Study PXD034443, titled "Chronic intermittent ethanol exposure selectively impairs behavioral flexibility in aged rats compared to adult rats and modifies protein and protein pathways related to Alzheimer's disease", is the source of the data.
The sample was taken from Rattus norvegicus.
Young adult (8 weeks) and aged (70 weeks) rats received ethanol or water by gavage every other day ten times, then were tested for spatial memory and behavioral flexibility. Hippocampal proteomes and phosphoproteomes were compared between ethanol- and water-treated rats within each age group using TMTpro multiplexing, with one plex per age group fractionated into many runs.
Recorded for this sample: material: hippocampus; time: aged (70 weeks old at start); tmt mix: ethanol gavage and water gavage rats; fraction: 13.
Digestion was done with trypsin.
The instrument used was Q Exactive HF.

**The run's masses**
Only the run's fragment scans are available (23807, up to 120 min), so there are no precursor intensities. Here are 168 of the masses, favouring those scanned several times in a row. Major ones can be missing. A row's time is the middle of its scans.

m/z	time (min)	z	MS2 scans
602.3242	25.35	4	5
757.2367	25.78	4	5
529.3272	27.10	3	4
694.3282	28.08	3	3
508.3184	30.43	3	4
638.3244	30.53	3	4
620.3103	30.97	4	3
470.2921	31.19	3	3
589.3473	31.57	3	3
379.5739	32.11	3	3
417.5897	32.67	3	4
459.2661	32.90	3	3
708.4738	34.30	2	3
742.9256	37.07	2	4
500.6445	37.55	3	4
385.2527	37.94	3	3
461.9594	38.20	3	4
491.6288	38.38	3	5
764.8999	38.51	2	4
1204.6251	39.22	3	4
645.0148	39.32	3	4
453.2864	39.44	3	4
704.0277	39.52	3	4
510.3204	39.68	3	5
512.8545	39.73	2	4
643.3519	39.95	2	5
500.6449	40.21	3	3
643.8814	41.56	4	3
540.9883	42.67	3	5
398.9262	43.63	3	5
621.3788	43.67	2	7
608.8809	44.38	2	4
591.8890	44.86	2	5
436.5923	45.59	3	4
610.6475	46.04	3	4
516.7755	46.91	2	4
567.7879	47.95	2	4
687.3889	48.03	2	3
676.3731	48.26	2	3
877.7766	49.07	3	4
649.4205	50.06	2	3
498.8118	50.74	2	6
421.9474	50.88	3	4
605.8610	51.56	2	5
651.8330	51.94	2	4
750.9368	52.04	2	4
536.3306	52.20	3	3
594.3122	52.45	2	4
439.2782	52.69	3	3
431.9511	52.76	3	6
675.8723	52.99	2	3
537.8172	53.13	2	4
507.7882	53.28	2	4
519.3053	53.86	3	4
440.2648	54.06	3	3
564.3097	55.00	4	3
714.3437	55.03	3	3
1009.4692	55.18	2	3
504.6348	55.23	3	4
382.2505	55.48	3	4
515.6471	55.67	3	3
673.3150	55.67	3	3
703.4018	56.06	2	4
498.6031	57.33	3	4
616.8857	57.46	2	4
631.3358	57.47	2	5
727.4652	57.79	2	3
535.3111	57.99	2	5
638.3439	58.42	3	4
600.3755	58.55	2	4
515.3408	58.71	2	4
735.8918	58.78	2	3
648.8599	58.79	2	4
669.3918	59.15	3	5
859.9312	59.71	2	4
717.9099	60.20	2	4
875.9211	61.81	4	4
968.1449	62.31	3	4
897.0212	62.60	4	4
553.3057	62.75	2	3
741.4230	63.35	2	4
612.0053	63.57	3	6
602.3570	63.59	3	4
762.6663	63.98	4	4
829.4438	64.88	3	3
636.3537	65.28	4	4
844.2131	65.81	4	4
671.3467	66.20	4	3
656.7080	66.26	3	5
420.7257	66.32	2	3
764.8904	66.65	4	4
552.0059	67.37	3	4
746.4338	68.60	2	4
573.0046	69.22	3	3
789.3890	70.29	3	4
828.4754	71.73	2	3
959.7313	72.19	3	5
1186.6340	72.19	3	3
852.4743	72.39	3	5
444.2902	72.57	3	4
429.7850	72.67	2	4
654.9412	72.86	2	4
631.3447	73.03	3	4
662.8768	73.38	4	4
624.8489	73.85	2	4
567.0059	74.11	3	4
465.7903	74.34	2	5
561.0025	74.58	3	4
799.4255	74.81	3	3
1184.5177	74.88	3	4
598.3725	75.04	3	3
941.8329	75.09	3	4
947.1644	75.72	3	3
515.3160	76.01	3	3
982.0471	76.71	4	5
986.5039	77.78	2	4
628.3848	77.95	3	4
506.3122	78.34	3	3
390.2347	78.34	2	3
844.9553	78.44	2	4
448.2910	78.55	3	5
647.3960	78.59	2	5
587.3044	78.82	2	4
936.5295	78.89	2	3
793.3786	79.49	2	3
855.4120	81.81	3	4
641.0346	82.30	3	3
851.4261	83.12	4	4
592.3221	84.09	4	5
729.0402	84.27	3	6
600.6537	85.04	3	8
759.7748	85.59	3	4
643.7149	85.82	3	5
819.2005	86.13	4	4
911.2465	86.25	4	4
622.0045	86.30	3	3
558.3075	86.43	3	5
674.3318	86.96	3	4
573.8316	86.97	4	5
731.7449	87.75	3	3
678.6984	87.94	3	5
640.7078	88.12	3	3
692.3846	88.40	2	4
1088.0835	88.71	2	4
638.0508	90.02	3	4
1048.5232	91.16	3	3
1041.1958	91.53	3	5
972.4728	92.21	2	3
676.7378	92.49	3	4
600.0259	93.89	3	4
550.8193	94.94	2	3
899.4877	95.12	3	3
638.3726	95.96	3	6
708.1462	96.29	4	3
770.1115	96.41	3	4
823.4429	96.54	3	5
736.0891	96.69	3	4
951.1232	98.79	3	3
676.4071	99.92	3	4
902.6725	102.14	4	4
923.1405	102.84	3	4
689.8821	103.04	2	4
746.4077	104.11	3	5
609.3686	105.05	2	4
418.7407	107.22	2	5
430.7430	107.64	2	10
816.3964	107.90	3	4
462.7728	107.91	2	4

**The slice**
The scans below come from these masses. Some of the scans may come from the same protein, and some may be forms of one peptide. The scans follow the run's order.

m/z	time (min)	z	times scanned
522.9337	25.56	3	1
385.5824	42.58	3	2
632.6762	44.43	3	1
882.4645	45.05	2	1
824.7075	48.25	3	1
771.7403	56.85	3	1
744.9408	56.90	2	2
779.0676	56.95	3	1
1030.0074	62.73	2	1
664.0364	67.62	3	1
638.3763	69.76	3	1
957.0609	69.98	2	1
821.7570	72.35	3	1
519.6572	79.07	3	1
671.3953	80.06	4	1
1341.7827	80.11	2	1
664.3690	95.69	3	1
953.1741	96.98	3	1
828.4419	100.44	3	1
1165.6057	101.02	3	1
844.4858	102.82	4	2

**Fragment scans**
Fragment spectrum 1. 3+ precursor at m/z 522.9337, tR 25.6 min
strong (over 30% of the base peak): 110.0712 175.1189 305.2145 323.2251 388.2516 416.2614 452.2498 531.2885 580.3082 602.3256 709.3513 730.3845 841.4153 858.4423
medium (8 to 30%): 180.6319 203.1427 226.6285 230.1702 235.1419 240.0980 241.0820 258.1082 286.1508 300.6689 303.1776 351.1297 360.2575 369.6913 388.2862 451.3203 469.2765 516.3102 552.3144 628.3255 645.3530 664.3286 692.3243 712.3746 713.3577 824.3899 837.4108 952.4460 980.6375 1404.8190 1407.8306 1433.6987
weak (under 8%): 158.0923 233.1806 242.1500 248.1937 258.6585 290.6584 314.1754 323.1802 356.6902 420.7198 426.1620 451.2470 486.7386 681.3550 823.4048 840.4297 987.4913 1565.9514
Putative peptide: (tmtpro)-M(ox)QEQQADLQR
Confidence: secure, 99%
From: Dynactin subunit 1 (Dctn1, P28023)
Fragment assignments:
ion	m/z
y1	175.1189
y2	303.1776
y3	416.2614
y4	531.2885
y5	602.3256
y6	730.3845
y7	858.4423
y8	987.4913
b1	452.2498
b2	580.3082
b3	709.3513
b4	837.4108
y1-NH3	158.0923
y2-NH3	286.1508
y6-H2O	712.3746
y6-NH3	713.3577
y6-H2O^2+	356.6902
y7-H2O	840.4297
y7-NH3	841.4153
y7-H2O^2+	420.7198
b2-CH4SO	516.3102
b3-CH4SO	645.3530
b3-NH3	692.3243
a2	552.3144
a3	681.3550
internal-QE-H2O	240.0980
internal-LQ	242.1500
internal-QE	258.1082
cleaved tag	305.2145

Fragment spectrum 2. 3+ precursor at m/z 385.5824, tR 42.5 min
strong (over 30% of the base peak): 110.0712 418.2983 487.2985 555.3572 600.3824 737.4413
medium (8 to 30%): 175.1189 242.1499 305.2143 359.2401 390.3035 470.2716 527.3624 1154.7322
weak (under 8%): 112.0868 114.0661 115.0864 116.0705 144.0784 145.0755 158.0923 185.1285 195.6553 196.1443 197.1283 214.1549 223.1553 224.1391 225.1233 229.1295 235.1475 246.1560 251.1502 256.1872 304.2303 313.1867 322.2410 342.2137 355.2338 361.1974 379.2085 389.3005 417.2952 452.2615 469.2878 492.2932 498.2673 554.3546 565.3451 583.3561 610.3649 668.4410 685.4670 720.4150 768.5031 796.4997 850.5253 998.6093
Putative peptide: (tmtpro)-IHQLLAR
Confidence: probable, 85%
Next best: none of these (outside chance, 15%)
From: Condensin complex subunit 1 (Ncapd2, A6ILS7)
Fragment assignments:
ion	m/z
y1	175.1189
y2	246.1560
y3	359.2401
y5	600.3824
y6	737.4413
b1	418.2983
b2	555.3572
b3^2+	342.2137
b4	796.4997
y1-NH3	158.0923
y2-NH3	229.1295
y5-NH3	583.3561
y6-NH3	720.4150
a1	390.3035
a2	527.3624
a4	768.5031
prec	1154.7322
internal-LA	185.1285
internal-QL-CO	214.1549
internal-QL	242.1499
internal-QLL	355.2338
internal-HQL	379.2085
internal-HQLL	492.2932
imm H	110.0712
imm R-NH3	112.0868
cleaved tag	305.2143

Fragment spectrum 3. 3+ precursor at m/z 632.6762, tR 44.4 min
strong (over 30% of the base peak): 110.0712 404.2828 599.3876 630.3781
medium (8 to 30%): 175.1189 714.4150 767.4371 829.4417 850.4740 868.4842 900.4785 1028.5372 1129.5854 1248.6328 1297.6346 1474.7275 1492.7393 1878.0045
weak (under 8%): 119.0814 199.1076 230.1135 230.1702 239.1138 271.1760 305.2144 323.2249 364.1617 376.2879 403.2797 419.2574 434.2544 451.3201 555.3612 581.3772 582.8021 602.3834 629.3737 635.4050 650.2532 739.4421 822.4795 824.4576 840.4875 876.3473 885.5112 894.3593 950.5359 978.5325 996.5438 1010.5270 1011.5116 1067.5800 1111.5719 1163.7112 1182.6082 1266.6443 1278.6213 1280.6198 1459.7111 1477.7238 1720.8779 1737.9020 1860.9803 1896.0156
Putative peptide: (tmtpro)-VPEHTQADDPTLLR
Confidence: secure, 99%
From: Translation initiation factor eIF2B subunit delta (Eif2b4, Q63186)
Fragment assignments:
ion	m/z
y1	175.1189
y5	599.3876
y6	714.4150
y7	829.4417
y8	900.4785
y9	1028.5372
y10	1129.5854
y11	1266.6443
y13	1492.7393
b1	404.2828
b3	630.3781
b4	767.4371
b5	868.4842
b6	996.5438
b7	1067.5800
b8	1182.6082
b9	1297.6346
y2-NH3	271.1760
y5-H2O	581.3772
y9-H2O	1010.5270
y9-NH3	1011.5116
y10-H2O	1111.5719
y11-H2O	1248.6328
y13-H2O	1474.7275
b5-H2O	850.4740
b6-H2O	978.5325
b8-H2O^2+	582.8021
b11-H2O	1477.7238
a1	376.2879
a3	602.3834
a4	739.4421
a5	840.4875
prec	1896.0156
internal-PT	199.1076
internal-TQ	230.1135
internal-HT	239.1138
internal-PEH	364.1617
imm H	110.0712
cleaved tag	305.2144

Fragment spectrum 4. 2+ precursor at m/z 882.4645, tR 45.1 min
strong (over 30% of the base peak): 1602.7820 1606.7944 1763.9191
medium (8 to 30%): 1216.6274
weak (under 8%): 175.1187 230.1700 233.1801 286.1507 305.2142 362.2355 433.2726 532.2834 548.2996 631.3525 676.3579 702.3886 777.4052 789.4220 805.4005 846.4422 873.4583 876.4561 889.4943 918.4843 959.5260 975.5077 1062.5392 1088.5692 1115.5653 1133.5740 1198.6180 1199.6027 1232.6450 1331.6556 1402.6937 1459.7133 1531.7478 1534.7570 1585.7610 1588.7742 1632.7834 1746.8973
Putative peptide: (tmtpro)-GADQEIGSAVSAAQR
Confidence: secure, 99%
From: Translation initiation factor eIF2B subunit delta (Eif2b4, Q63186)
Fragment assignments:
ion	m/z
y1	175.1187
y5	532.2834
y6	631.3525
y7	702.3886
y8	789.4220
y9	846.4422
y10	959.5260
y11	1088.5692
y12	1216.6274
y13	1331.6556
y14	1402.6937
b1	362.2355
b2	433.2726
b3	548.2996
b4	676.3579
b5	805.4005
b6	918.4843
b7	975.5077
b8	1062.5392
b9	1133.5740
b10	1232.6450
y2-NH3	286.1507
y12-H2O	1198.6180
y12-NH3	1199.6027
b9-H2O	1115.5653
a5	777.4052
prec-H2O^2+	873.4583
prec	1763.9191
cleaved tag	305.2142

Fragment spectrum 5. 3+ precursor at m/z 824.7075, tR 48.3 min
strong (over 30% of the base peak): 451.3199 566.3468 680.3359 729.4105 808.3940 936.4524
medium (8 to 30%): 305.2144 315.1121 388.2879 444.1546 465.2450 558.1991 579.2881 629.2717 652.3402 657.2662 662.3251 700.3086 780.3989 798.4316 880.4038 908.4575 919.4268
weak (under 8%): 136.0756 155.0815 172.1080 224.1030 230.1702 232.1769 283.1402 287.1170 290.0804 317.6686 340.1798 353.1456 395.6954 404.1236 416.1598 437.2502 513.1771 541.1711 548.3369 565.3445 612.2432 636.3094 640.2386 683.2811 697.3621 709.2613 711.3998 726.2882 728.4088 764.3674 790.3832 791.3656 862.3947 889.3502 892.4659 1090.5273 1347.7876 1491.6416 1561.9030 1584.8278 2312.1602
Putative peptide: (tmtpro)-C(cam)NTQQPGC(cam)ENVC(triox)YDK(tmtpro)
Confidence: probable, 90%
From: Gap junction alpha-1 protein (Gja1, P08050)
Fragment assignments:
ion	m/z
y1	451.3199
y2	566.3468
y3	729.4105
y4	880.4038
b1	465.2450
b2	579.2881
b3	680.3359
b4	808.3940
b5	936.4524
b7	1090.5273
y2-H2O	548.3369
y3-H2O	711.3998
y4-H2O	862.3947
y8-NH3^2+	683.2811
b3-H2O	662.3251
b4-H2O	790.3832
b4-NH3	791.3656
b5-NH3	919.4268
a1	437.2502
a3	652.3402
a4	780.3989
a5	908.4575
internal-PG	155.0815
internal-QPG	283.1402
internal-C(cam)E	290.0804
internal-PGC(cam)	315.1121
internal-C(cam)EN	404.1236
internal-PGC(cam)E	444.1546
internal-PGC(cam)EN	558.1991
internal-PGC(cam)ENV	657.2662
imm Y	136.0756
cleaved tag	305.2144

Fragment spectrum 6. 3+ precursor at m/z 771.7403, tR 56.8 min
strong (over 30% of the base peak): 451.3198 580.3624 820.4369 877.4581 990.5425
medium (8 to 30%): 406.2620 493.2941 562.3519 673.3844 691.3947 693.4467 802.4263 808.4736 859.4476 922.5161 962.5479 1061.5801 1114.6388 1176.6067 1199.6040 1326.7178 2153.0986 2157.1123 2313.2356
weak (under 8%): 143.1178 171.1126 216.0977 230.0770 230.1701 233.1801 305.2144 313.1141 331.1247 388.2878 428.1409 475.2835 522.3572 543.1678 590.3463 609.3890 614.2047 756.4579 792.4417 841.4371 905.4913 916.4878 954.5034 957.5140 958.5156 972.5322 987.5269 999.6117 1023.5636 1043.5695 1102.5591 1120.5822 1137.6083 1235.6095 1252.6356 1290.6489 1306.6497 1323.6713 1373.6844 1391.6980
Putative peptide: (tmtpro)-TSPTEGLADNTNDLEK(tmtpro)
Confidence: secure, 99%
From: Plasma membrane calcium-transporting ATPase 3 (Atp2b3, Q64568)
Fragment assignments:
ion	m/z
y1	451.3198
y2	580.3624
y3	693.4467
y4	808.4736
y5	922.5161
y6	1023.5636
y7	1137.6083
y8	1252.6356
y9	1323.6713
b1	406.2620
b2	493.2941
b3	590.3463
b4	691.3947
b5	820.4369
b6	877.4581
b7	990.5425
b8	1061.5801
b9	1176.6067
b10	1290.6489
b11	1391.6980
y5-NH3	905.4913
y7-NH3	1120.5822
y8-NH3	1235.6095
y9-NH3	1306.6497
b2-H2O	475.2835
b4-H2O	673.3844
b5-H2O	802.4263
b6-H2O	859.4476
b7-H2O	972.5322
b8-H2O	1043.5695
b11-H2O	1373.6844
a3	562.3519
a5	792.4417
a7	962.5479
internal-GL-CO	143.1178
internal-GL	171.1126
internal-NT	216.0977
internal-DN	230.0770
internal-DNT-H2O	313.1141
internal-DNT	331.1247
cleaved tag	305.2144

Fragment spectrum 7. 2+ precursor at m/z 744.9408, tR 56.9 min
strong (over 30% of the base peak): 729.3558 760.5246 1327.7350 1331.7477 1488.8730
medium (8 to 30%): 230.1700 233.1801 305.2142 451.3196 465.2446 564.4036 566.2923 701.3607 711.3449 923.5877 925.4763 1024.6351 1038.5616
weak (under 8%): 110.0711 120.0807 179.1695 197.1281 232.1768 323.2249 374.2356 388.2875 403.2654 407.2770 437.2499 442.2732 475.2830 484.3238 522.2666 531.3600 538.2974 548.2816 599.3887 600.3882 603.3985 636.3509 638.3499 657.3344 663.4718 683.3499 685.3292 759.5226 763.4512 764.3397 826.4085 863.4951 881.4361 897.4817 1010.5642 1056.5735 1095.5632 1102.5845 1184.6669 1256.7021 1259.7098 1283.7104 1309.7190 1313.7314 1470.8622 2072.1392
Putative peptide: (tmtpro)-C(cam)TYPVLK(tmtpro)
Confidence: secure, 99%
From: Kv channel-interacting protein 4 (Kcnip4, Q99MG9)
Fragment assignments:
ion	m/z
y1	451.3196
y2	564.4036
y3	663.4718
y4	760.5246
y5	923.5877
y6	1024.6351
b1	465.2446
b2	566.2923
b3	729.3558
b4	826.4085
b5	925.4763
b6	1038.5616
b2-H2O	548.2816
b3-H2O	711.3449
a1	437.2499
a2	538.2974
a3	701.3607
a5	897.4817
a6	1010.5642
prec	1488.8730
internal-PV	197.1281
cleaved tag	305.2142

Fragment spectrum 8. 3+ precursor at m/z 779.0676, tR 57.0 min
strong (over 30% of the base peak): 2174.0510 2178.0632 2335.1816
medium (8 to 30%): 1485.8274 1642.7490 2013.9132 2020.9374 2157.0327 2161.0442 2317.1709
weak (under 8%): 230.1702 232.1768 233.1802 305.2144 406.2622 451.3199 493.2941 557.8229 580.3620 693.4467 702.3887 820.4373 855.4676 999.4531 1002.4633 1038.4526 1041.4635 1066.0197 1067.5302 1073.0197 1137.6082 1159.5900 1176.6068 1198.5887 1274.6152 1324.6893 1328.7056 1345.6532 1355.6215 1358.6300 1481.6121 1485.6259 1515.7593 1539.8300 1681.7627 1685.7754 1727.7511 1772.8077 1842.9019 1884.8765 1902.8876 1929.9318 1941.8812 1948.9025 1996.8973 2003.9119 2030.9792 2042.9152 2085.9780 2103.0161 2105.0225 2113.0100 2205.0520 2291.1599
Against scan 6, this peptide measures about 21.98 Da heavier. Recurring here: that scan's b1, b2, b5, y1, y2, y3 and y7. Shifted by that mass: that scan's b9 to 1198.5887, y8 to 1274.6152, y9 to 1345.6532.
Putative peptide: (tmtpro)-TSPTEGLADNTNDLEK(tmtpro) with a sodium ion in place of a proton (+21.982 Da) (unlocalised)
Confidence: probable, 90%
From: Plasma membrane calcium-transporting ATPase 3 (Atp2b3, Q64568)
Fragment assignments:
ion	m/z
y1	451.3199
y2	580.3620
y3	693.4467
y7	1137.6082
y8	1274.6152
y9	1345.6532
y11	1515.7593
y14	1842.9019
y15	1929.9318
b1	406.2622
b2	493.2941
b5	820.4373
b9	1198.5887
b13	1642.7490
b15	1884.8765
prec	2335.1816
cleaved tag	305.2144

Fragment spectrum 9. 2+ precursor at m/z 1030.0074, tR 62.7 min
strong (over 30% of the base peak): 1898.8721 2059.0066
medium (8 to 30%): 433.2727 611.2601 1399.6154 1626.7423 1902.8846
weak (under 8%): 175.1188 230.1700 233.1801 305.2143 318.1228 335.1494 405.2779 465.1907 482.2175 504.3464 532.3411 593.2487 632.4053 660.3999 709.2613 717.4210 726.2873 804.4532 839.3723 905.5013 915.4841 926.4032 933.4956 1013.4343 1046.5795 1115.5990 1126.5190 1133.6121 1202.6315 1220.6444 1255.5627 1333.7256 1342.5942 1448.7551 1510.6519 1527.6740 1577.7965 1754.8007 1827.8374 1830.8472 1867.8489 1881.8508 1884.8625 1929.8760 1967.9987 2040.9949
Putative peptide: (tmtpro)-QVQGSEISSIDEFC(cam)R
Confidence: secure, 99%
From: Vacuolar protein sorting-associated protein 28 homolog (Vps28, B5DEN9)
Fragment assignments:
ion	m/z
y1	175.1188
y2	335.1494
y3	482.2175
y4	611.2601
y5	726.2873
y6	839.3723
y7	926.4032
y8	1013.4343
y9	1126.5190
y10	1255.5627
y11	1342.5942
y12	1399.6154
y13	1527.6740
y14	1626.7423
b1	433.2727
b2	532.3411
b3	660.3999
b4	717.4210
b5	804.4532
b6	933.4956
b7	1046.5795
b8	1133.6121
b9	1220.6444
b10	1333.7256
b11	1448.7551
b12	1577.7965
y2-NH3	318.1228
y3-NH3	465.1907
y4-H2O	593.2487
y5-NH3	709.2613
y13-NH3	1510.6519
b6-H2O	915.4841
b8-H2O	1115.5990
b9-H2O	1202.6315
a1	405.2779
a2	504.3464
a3	632.4053
a6	905.5013
prec	2059.0066
cleaved tag	305.2143

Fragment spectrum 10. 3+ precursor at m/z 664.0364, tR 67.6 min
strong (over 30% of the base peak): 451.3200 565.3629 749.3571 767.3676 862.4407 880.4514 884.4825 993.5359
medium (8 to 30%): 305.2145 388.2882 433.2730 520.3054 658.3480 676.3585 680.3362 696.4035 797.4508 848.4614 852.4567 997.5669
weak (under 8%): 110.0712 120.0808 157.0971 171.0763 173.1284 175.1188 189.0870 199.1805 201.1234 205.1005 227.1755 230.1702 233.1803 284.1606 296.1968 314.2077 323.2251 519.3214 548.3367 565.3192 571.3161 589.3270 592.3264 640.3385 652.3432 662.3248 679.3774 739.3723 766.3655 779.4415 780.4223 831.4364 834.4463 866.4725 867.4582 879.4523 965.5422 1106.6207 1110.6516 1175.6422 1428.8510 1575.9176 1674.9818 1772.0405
Putative peptide: (tmtpro)-QSC(cam)SILISTMNK(tmtpro)
Confidence: secure, 99%
From: Dynactin subunit 1 (Dctn1, P28023)
Fragment assignments:
ion	m/z
y1	451.3200
y2	565.3629
y3	696.4035
y4	797.4508
y5	884.4825
y6	997.5669
y7	1110.6516
b1	433.2730
b2	520.3054
b3	680.3362
b4	767.3676
b5	880.4514
b6	993.5359
b7	1106.6207
y2-NH3	548.3367
y3-NH3	679.3774
y4-H2O	779.4415
y4-NH3	780.4223
y5-H2O	866.4725
y5-NH3	867.4582
b3-H2O	662.3248
b4-H2O	749.3571
b5-H2O	862.4407
b8-H2O	1175.6422
a3	652.3432
a4	739.3723
a5	852.4567
a6	965.5422
internal-ST-H2O	171.0763
internal-SI-CO	173.1284
internal-ST	189.0870
internal-IL-CO	199.1805
internal-SI	201.1234
internal-IL	227.1755
internal-SIL-H2O	296.1968
internal-SIL	314.2077
cleaved tag	305.2145

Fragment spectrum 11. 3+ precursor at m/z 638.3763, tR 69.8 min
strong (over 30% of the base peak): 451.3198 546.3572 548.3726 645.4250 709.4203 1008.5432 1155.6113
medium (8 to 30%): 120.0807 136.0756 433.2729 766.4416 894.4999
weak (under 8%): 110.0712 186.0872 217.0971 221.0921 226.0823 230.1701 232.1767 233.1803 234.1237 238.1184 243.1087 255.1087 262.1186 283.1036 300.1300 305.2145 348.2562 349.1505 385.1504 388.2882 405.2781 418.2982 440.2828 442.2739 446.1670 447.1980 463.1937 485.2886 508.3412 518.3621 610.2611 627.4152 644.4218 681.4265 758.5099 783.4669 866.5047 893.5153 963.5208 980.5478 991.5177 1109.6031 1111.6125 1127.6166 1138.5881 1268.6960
Putative peptide: (tmtpro)-QIYGQNFIPPK(tmtpro)
Confidence: secure, 99%
From: Plasma membrane calcium-transporting ATPase 3 (Atp2b3, Q64568)
Fragment assignments:
ion	m/z
y1	451.3198
y2	548.3726
y3	645.4250
y4	758.5099
b1	433.2729
b2	546.3572
b3	709.4203
b4	766.4416
b5	894.4999
b6	1008.5432
b7	1155.6113
b8	1268.6960
y3-H2O	627.4152
b6-NH3	991.5177
b7-NH3	1138.5881
a1	405.2781
a2	518.3621
a3	681.4265
a5	866.5047
a6	980.5478
a7	1127.6166
internal-GQ	186.0872
internal-YG	221.0921
internal-NF-CO	234.1237
internal-QN	243.1087
internal-NF	262.1186
internal-GQN	300.1300
internal-YGQ	349.1505
internal-GQNF	447.1980
internal-YGQN	463.1937
imm F	120.0807
imm Y	136.0756
cleaved tag	305.2145

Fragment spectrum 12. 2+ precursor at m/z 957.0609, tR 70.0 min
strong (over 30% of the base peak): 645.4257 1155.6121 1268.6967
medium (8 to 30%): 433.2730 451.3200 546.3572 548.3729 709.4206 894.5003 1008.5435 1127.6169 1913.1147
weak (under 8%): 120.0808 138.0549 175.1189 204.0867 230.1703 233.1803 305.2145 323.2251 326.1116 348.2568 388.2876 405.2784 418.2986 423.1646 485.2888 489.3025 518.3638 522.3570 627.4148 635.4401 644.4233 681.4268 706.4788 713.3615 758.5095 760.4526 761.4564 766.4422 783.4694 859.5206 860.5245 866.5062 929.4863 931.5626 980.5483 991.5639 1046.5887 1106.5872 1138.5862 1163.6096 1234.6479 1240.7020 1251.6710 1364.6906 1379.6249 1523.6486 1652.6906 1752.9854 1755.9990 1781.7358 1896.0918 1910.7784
The same neutral mass as scan 11, at another charge and at about the same time. The peaks in common include that scan's b5, b6, b7, b8, y1, y2, y3 and y4.
Putative peptide: (tmtpro)-QIYGQNFIPPK(tmtpro)
Confidence: secure, 99%
From: Plasma membrane calcium-transporting ATPase 3 (Atp2b3, Q64568)
Fragment assignments:
ion	m/z
y1	451.3200
y2	548.3729
y3	645.4257
y4	758.5095
b1	433.2730
b2	546.3572
b3	709.4206
b4	766.4422
b5	894.5003
b6	1008.5435
b7	1155.6121
b8	1268.6967
y3-H2O	627.4148
b7-NH3	1138.5862
b8-NH3	1251.6710
a1	405.2784
a2	518.3638
a3	681.4268
a5	866.5062
a6	980.5483
a7	1127.6169
a8	1240.7020
prec	1913.1147
imm F	120.0808
cleaved tag	305.2145

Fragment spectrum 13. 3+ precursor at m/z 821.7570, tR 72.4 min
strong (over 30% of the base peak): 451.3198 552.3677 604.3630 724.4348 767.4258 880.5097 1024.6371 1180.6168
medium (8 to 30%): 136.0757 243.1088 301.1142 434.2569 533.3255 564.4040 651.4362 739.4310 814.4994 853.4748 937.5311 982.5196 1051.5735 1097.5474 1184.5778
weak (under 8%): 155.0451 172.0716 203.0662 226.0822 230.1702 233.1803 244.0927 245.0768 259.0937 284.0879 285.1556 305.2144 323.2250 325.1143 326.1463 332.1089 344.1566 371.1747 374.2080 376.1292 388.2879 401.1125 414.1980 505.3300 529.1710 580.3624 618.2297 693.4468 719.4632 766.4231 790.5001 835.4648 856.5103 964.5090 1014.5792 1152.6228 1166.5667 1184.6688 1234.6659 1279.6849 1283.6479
Putative peptide: (tmtpro)-EVAYLGNEVSDEEC(cam)LK(tmtpro)
Confidence: secure, 99%
From: N-acylneuraminate cytidylyltransferase (Cmas, P69060)
Fragment assignments:
ion	m/z
y1	451.3198
y2	564.4040
y3	724.4348
y4	853.4748
y5	982.5196
y6	1097.5474
y7	1184.5778
y8	1283.6479
b1	434.2569
b2	533.3255
b3	604.3630
b4	767.4258
b5	880.5097
b6	937.5311
b7	1051.5735
b8	1180.6168
b9	1279.6849
y4-H2O	835.4648
y5-H2O	964.5090
y7-H2O	1166.5667
a2	505.3300
a4	739.4310
a8	1152.6228
internal-GN	172.0716
internal-SD	203.0662
internal-NE-H2O	226.0822
internal-NE	244.0927
internal-DE	245.0768
internal-EE	259.0937
internal-LGN	285.1556
internal-GNE	301.1142
internal-SDE	332.1089
internal-LGNE	414.1980
imm Y	136.0757
cleaved tag	305.2144

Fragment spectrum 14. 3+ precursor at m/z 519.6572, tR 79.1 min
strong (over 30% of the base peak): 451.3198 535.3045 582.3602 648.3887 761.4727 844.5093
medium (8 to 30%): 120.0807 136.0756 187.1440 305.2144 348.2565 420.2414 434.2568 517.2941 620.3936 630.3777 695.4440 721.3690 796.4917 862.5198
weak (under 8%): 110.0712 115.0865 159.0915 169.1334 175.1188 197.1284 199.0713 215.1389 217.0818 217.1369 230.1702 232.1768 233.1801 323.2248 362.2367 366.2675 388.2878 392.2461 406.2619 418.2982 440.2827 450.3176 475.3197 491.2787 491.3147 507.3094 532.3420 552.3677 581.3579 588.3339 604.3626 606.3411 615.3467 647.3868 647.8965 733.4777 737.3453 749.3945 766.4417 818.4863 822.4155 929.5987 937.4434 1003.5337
Putative peptide: (tmtpro)-ETLITIMK(tmtpro)
Confidence: secure, 99%
From: Secretogranin-3 (Scg3, P47868)
Fragment assignments:
ion	m/z
y1	451.3198
y2	582.3602
y3	695.4440
y4	796.4917
b1	434.2568
b2	535.3045
b3	648.3887
b4	761.4727
b5	862.5198
b2-H2O	517.2941
b3-H2O	630.3777
b5-H2O	844.5093
a1	406.2619
a2	507.3094
a3	620.3936
a4	733.4777
internal-TL-CO	187.1440
internal-TL-H2O	197.1284
internal-TL	215.1389
cleaved tag	305.2144

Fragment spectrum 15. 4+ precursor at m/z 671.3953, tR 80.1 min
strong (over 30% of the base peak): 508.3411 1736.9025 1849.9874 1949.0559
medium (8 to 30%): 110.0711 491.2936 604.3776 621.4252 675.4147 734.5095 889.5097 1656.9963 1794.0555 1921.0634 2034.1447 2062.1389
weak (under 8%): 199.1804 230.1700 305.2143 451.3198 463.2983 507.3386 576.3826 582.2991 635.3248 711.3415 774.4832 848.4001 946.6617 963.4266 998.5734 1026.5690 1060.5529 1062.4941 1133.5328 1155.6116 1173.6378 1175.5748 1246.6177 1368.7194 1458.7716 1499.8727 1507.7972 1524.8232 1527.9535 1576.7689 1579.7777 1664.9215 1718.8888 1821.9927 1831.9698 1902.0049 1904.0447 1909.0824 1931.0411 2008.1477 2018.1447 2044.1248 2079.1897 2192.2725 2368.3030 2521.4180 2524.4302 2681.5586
Putative peptide: (tmtpro)-WLAVDHENVRPDIVLLGK(tmtpro)
Confidence: secure, 99%
From: Ornithine aminotransferase, mitochondrial (Oat, P04182)
Fragment assignments:
ion	m/z
y1	451.3198
y2	508.3411
y3	621.4252
y4	734.5095
y6	946.6617
y11	1527.9535
y12	1656.9963
y13	1794.0555
y14	1909.0824
y15	2008.1477
y16	2079.1897
y17	2192.2725
b1	491.2936
b2	604.3776
b3	675.4147
b4	774.4832
b5	889.5097
b6	1026.5690
b7	1155.6116
b8^2+	635.3248
b9	1368.7194
b10	1524.8232
b12	1736.9025
b13	1849.9874
b14	1949.0559
b15	2062.1389
b10-NH3	1507.7972
b12-H2O	1718.8888
b13-H2O	1831.9698
b14-H2O	1931.0411
b15-H2O	2044.1248
a1	463.2983
a2	576.3826
a6	998.5734
a13	1821.9927
a14	1921.0634
a15	2034.1447
imm H	110.0711
cleaved tag	305.2143

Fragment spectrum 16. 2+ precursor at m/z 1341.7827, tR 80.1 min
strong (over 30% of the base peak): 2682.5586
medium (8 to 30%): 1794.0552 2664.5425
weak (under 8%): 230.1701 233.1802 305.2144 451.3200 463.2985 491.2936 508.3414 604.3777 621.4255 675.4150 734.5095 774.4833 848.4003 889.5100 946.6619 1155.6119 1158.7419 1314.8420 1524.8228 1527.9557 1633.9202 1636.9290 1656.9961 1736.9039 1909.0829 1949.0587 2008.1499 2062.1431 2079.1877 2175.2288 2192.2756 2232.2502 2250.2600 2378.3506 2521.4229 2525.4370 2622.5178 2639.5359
The same neutral mass as scan 15, in a different charge state and at about the same time. The peaks in common include that scan's y6, y11, y12, y13, y14, y15, y16 and y17.
Putative peptide: (tmtpro)-WLAVDHENVRPDIVLLGK(tmtpro)
Confidence: secure, 99%
From: Ornithine aminotransferase, mitochondrial (Oat, P04182)
Fragment assignments:
ion	m/z
y1	451.3200
y2	508.3414
y3	621.4255
y4	734.5095
y6	946.6619
y8	1158.7419
y9	1314.8420
y11	1527.9557
y12	1656.9961
y13	1794.0552
y14	1909.0829
y15	2008.1499
y16	2079.1877
y17	2192.2756
b1	491.2936
b2	604.3777
b3	675.4150
b4	774.4833
b5	889.5100
b7	1155.6119
b10	1524.8228
b12	1736.9039
b14	1949.0587
b15	2062.1431
b16	2175.2288
b17	2232.2502
a1	463.2985
prec	2682.5586
cleaved tag	305.2144

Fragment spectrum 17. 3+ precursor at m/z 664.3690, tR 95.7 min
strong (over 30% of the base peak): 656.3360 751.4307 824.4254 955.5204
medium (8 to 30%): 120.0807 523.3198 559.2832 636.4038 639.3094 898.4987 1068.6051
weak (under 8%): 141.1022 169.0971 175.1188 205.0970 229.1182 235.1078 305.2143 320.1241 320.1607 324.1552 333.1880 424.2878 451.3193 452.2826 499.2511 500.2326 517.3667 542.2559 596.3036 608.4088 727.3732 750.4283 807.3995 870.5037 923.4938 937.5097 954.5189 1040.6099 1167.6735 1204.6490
Putative peptide: (tmtpro)-FALDFGLVPAPPEGTR
Confidence: secure, 99%
From: trans-L-3-hydroxyproline dehydratase (L3hypdh, A6HC29)
Fragment assignments:
ion	m/z
y1	175.1188
y3	333.1880
y5	559.2832
y6	656.3360
y7	727.3732
y8	824.4254
y9	923.4938
b1	452.2826
b2	523.3198
b3	636.4038
b4	751.4307
b5	898.4987
b6	955.5204
b7	1068.6051
b8	1167.6735
y5-NH3	542.2559
y6-NH3	639.3094
y6-NH3^2+	320.1607
y8-NH3	807.3995
b6-H2O	937.5097
a1	424.2878
a3	608.4088
a5	870.5037
a7	1040.6099
internal-PA-CO	141.1022
internal-PA	169.0971
internal-FG	205.0970
internal-LD	229.1182
internal-DFG	320.1241
internal-PPE	324.1552
imm F	120.0807
cleaved tag	305.2143

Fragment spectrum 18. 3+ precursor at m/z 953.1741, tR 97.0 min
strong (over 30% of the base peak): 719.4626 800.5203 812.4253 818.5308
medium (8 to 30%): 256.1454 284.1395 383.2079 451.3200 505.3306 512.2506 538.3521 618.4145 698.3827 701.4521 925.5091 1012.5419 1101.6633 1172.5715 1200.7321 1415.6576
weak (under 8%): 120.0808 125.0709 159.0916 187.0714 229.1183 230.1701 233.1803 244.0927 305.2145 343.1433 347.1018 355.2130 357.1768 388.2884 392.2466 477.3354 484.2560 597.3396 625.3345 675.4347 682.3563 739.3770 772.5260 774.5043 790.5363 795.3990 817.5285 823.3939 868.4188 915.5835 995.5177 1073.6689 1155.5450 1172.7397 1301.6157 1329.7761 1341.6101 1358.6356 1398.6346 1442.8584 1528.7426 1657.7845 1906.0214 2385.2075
Putative peptide: (tmtpro)-SILTVPWVELGGEC(cam)SINC(cam)SK(tmtpro)
Confidence: secure, 99%
From: Oxysterol-binding protein (Osbpl9, A0A8I6ANM6)
Fragment assignments:
ion	m/z
y1	451.3200
y2	538.3521
y3	698.3827
y4	812.4253
y5	925.5091
y6	1012.5419
y7	1172.5715
y8	1301.6157
y9	1358.6356
y10	1415.6576
y11	1528.7426
y12	1657.7845
b1	392.2466
b2	505.3306
b3	618.4145
b4	719.4626
b5	818.5308
b6	915.5835
b7	1101.6633
b8	1200.7321
b9	1329.7761
b10	1442.8584
y4-NH3	795.3990
y6-NH3	995.5177
y7-NH3	1155.5450
y9-NH3	1341.6101
y10-NH3	1398.6346
b4-H2O	701.4521
b5-H2O	800.5203
a2	477.3354
a5	790.5363
a7	1073.6689
a8	1172.7397
internal-GE	187.0714
internal-VE	229.1183
internal-GGE	244.0927
internal-PW-CO	256.1454
internal-PW	284.1395
internal-GEC(cam)	347.1018
internal-ELGG	357.1768
internal-VPW	383.2079
internal-TVPW	484.2560
internal-PWVE	512.2506
internal-PWVEL	625.3345
internal-PWVELG	682.3563
imm W	159.0916
cleaved tag	305.2145

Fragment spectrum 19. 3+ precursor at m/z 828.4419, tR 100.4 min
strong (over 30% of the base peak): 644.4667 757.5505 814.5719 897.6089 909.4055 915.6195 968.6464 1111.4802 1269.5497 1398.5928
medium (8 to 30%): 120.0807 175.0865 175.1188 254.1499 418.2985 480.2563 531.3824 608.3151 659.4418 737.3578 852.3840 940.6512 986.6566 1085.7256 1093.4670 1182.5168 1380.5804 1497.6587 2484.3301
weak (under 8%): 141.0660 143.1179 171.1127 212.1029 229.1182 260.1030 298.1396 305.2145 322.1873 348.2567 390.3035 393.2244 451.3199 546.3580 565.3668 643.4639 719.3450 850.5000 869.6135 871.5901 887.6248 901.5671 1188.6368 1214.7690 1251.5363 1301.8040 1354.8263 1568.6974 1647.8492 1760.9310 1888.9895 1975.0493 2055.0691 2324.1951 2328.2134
Putative peptide: (tmtpro)-ILLLGTAVESAW(ox)GDEQSAFR
Confidence: probable, 90%
From: Gap junction alpha-1 protein (Gja1, P08050)
Fragment assignments:
ion	m/z
y1	175.1188
y2	322.1873
y3	393.2244
y4	480.2563
y5	608.3151
y6	737.3578
y7	852.3840
y8	909.4055
y9	1111.4802
y10	1182.5168
y11	1269.5497
y12	1398.5928
y13	1497.6587
y14	1568.6974
b1	418.2985
b2	531.3824
b3	644.4667
b4	757.5505
b5	814.5719
b6	915.6195
b7	986.6566
b8	1085.7256
b9	1214.7690
b10	1301.8040
y6-H2O	719.3450
y9-H2O	1093.4670
y11-H2O	1251.5363
y12-H2O	1380.5804
b6-H2O	897.6089
b7-H2O	968.6464
b11-H2O	1354.8263
a1	390.3035
a6	887.6248
internal-LG-CO	143.1179
internal-LG	171.1127
internal-VE	229.1182
internal-W(ox)G	260.1030
imm F	120.0807
cleaved tag	305.2145

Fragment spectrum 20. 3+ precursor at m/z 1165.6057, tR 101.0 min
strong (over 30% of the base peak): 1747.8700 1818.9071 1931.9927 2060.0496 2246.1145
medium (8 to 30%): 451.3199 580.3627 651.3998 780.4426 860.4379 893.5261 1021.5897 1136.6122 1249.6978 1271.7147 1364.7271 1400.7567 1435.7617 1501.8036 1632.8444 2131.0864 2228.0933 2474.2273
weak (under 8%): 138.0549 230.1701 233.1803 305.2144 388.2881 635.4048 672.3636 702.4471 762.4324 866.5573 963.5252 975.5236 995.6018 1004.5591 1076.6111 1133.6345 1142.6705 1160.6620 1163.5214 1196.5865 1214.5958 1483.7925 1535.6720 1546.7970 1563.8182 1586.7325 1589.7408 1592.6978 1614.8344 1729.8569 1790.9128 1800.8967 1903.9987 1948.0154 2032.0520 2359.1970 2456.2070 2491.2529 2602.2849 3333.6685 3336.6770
Putative peptide: (tmtpro)-EK(tmtpro)EFEETMDALQADIDQLEAEK(tmtpro)
Confidence: secure, 99%
From: Dynactin subunit 1 (Dctn1, P28023)
Fragment assignments:
ion	m/z
y1	451.3199
y2	580.3627
y3	651.3998
y4	780.4426
y5	893.5261
y6	1021.5897
y7	1136.6122
y8	1249.6978
y9	1364.7271
y10	1435.7617
y11	1563.8182
b2	866.5573
b3	995.6018
b4	1142.6705
b5	1271.7147
b6	1400.7567
b7	1501.8036
b8	1632.8444
b9	1747.8700
b10	1818.9071
b11	1931.9927
b12	2060.0496
b13	2131.0864
b14	2246.1145
b15	2359.1970
b16	2474.2273
b17	2602.2849
y4-H2O	762.4324
y6-NH3	1004.5591
y11-NH3	1546.7970
b7-H2O	1483.7925
b8-H2O	1614.8344
b9-H2O	1729.8569
b10-H2O	1800.8967
b14-H2O	2228.0933
b16-H2O	2456.2070
a10	1790.9128
a11	1903.9987
a12	2032.0520
cleaved tag	305.2144

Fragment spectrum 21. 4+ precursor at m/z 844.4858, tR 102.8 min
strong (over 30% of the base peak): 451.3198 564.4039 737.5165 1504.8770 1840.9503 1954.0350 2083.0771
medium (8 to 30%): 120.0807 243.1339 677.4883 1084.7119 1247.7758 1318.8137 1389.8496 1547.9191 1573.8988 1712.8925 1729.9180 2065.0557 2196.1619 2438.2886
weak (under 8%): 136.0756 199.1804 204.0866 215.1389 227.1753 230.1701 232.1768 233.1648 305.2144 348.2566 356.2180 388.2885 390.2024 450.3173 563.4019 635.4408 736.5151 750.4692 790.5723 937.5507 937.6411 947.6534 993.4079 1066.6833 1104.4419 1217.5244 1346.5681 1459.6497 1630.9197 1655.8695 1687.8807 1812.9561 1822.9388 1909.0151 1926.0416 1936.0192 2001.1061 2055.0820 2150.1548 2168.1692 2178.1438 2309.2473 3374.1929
Putative peptide: (tmtpro)-K(tmtpro)PLHYAADC(triox)GQLEILEFLLLK(tmtpro)
Confidence: probable, 90%
From: Myotrophin (Mtpn, P62775)
Fragment assignments:
ion	m/z
y1	451.3198
y2	564.4039
y3	677.4883
y4	790.5723
y5	937.6411
y6	1066.6833
b1	737.5165
b3	947.6534
b4	1084.7119
b5	1247.7758
b6	1318.8137
b7	1389.8496
b8	1504.8770
b9	1655.8695
b10	1712.8925
b11	1840.9503
b12	1954.0350
b13	2083.0771
b14	2196.1619
b15	2309.2473
b16	2438.2886
b11-H2O	1822.9388
b12-H2O	1936.0192
b13-H2O	2065.0557
b14-H2O	2178.1438
a11	1812.9561
a12	1926.0416
a13	2055.0820
a14	2168.1692
internal-IL-CO	199.1804
internal-LE-CO	215.1389
internal-IL	227.1753
internal-LE	243.1339
internal-LEI	356.2180
internal-LEF	390.2024
imm F	120.0807
imm Y	136.0756
cleaved tag	305.2144

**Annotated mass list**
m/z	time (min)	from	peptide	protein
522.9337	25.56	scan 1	(tmtpro)-M(ox)QEQQADLQR	Dctn1
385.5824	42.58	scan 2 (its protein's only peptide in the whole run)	(tmtpro)-IHQLLAR	Ncapd2 (rests on one peptide)
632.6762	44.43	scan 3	(tmtpro)-VPEHTQADDPTLLR	Eif2b4
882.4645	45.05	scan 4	(tmtpro)-GADQEIGSAVSAAQR	Eif2b4
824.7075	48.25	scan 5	(tmtpro)-C(cam)NTQQPGC(cam)ENVC(triox)YDK(tmtpro)	Gja1
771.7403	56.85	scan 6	(tmtpro)-TSPTEGLADNTNDLEK(tmtpro)	Atp2b3
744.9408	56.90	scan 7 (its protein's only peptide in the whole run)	(tmtpro)-C(cam)TYPVLK(tmtpro)	Kcnip4 (rests on one peptide)
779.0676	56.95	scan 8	(tmtpro)-TSPTEGLADNTNDLEK(tmtpro) with a sodium ion in place of a proton (+21.982 Da); the site is not settled	Atp2b3
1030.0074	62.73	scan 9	(tmtpro)-QVQGSEISSIDEFC(cam)R	Vps28
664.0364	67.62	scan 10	(tmtpro)-QSC(cam)SILISTMNK(tmtpro)	Dctn1
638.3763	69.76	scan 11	(tmtpro)-QIYGQNFIPPK(tmtpro)	Atp2b3
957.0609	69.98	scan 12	(tmtpro)-QIYGQNFIPPK(tmtpro)	Atp2b3
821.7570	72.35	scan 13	(tmtpro)-EVAYLGNEVSDEEC(cam)LK(tmtpro)	Cmas
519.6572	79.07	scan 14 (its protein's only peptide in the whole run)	(tmtpro)-ETLITIMK(tmtpro)	Scg3 (rests on one peptide)
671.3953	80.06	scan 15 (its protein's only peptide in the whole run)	(tmtpro)-WLAVDHENVRPDIVLLGK(tmtpro)	Oat (rests on one peptide)
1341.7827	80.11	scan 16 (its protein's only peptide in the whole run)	(tmtpro)-WLAVDHENVRPDIVLLGK(tmtpro)	Oat (rests on one peptide)
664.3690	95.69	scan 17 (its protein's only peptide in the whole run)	(tmtpro)-FALDFGLVPAPPEGTR	L3hypdh (rests on one peptide)
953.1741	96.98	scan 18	(tmtpro)-SILTVPWVELGGEC(cam)SINC(cam)SK(tmtpro)	Osbpl9
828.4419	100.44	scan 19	(tmtpro)-ILLLGTAVESAW(ox)GDEQSAFR	Gja1
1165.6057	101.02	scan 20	(tmtpro)-EK(tmtpro)EFEETMDALQADIDQLEAEK(tmtpro)	Dctn1
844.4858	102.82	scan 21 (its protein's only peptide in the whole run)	(tmtpro)-K(tmtpro)PLHYAADC(triox)GQLEILEFLLLK(tmtpro)	Mtpn (rests on one peptide)

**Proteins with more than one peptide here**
- Scans 1, 10 and 20: 3 peptides of Dynactin subunit 1 (Dctn1, P28023). These scans cover residues 265-274, 890-901 and 1008-1029 of its 1280 residues.
- Scans 3 and 4: 2 peptides of Translation initiation factor eIF2B subunit delta (Eif2b4, Q63186). These scans cover residues 55-69 and 144-157 of its 524 residues.
- Scans 5 and 19: 2 peptides of Gap junction alpha-1 protein (Gja1, P08050). These scans cover residues 34-68 of its 382 residues.
- Scans 6, 8, 11 and 12: 2 peptides of Plasma membrane calcium-transporting ATPase 3 (Atp2b3, Q64568). These scans cover residues 65-80 and 83-93 of its 1258 residues.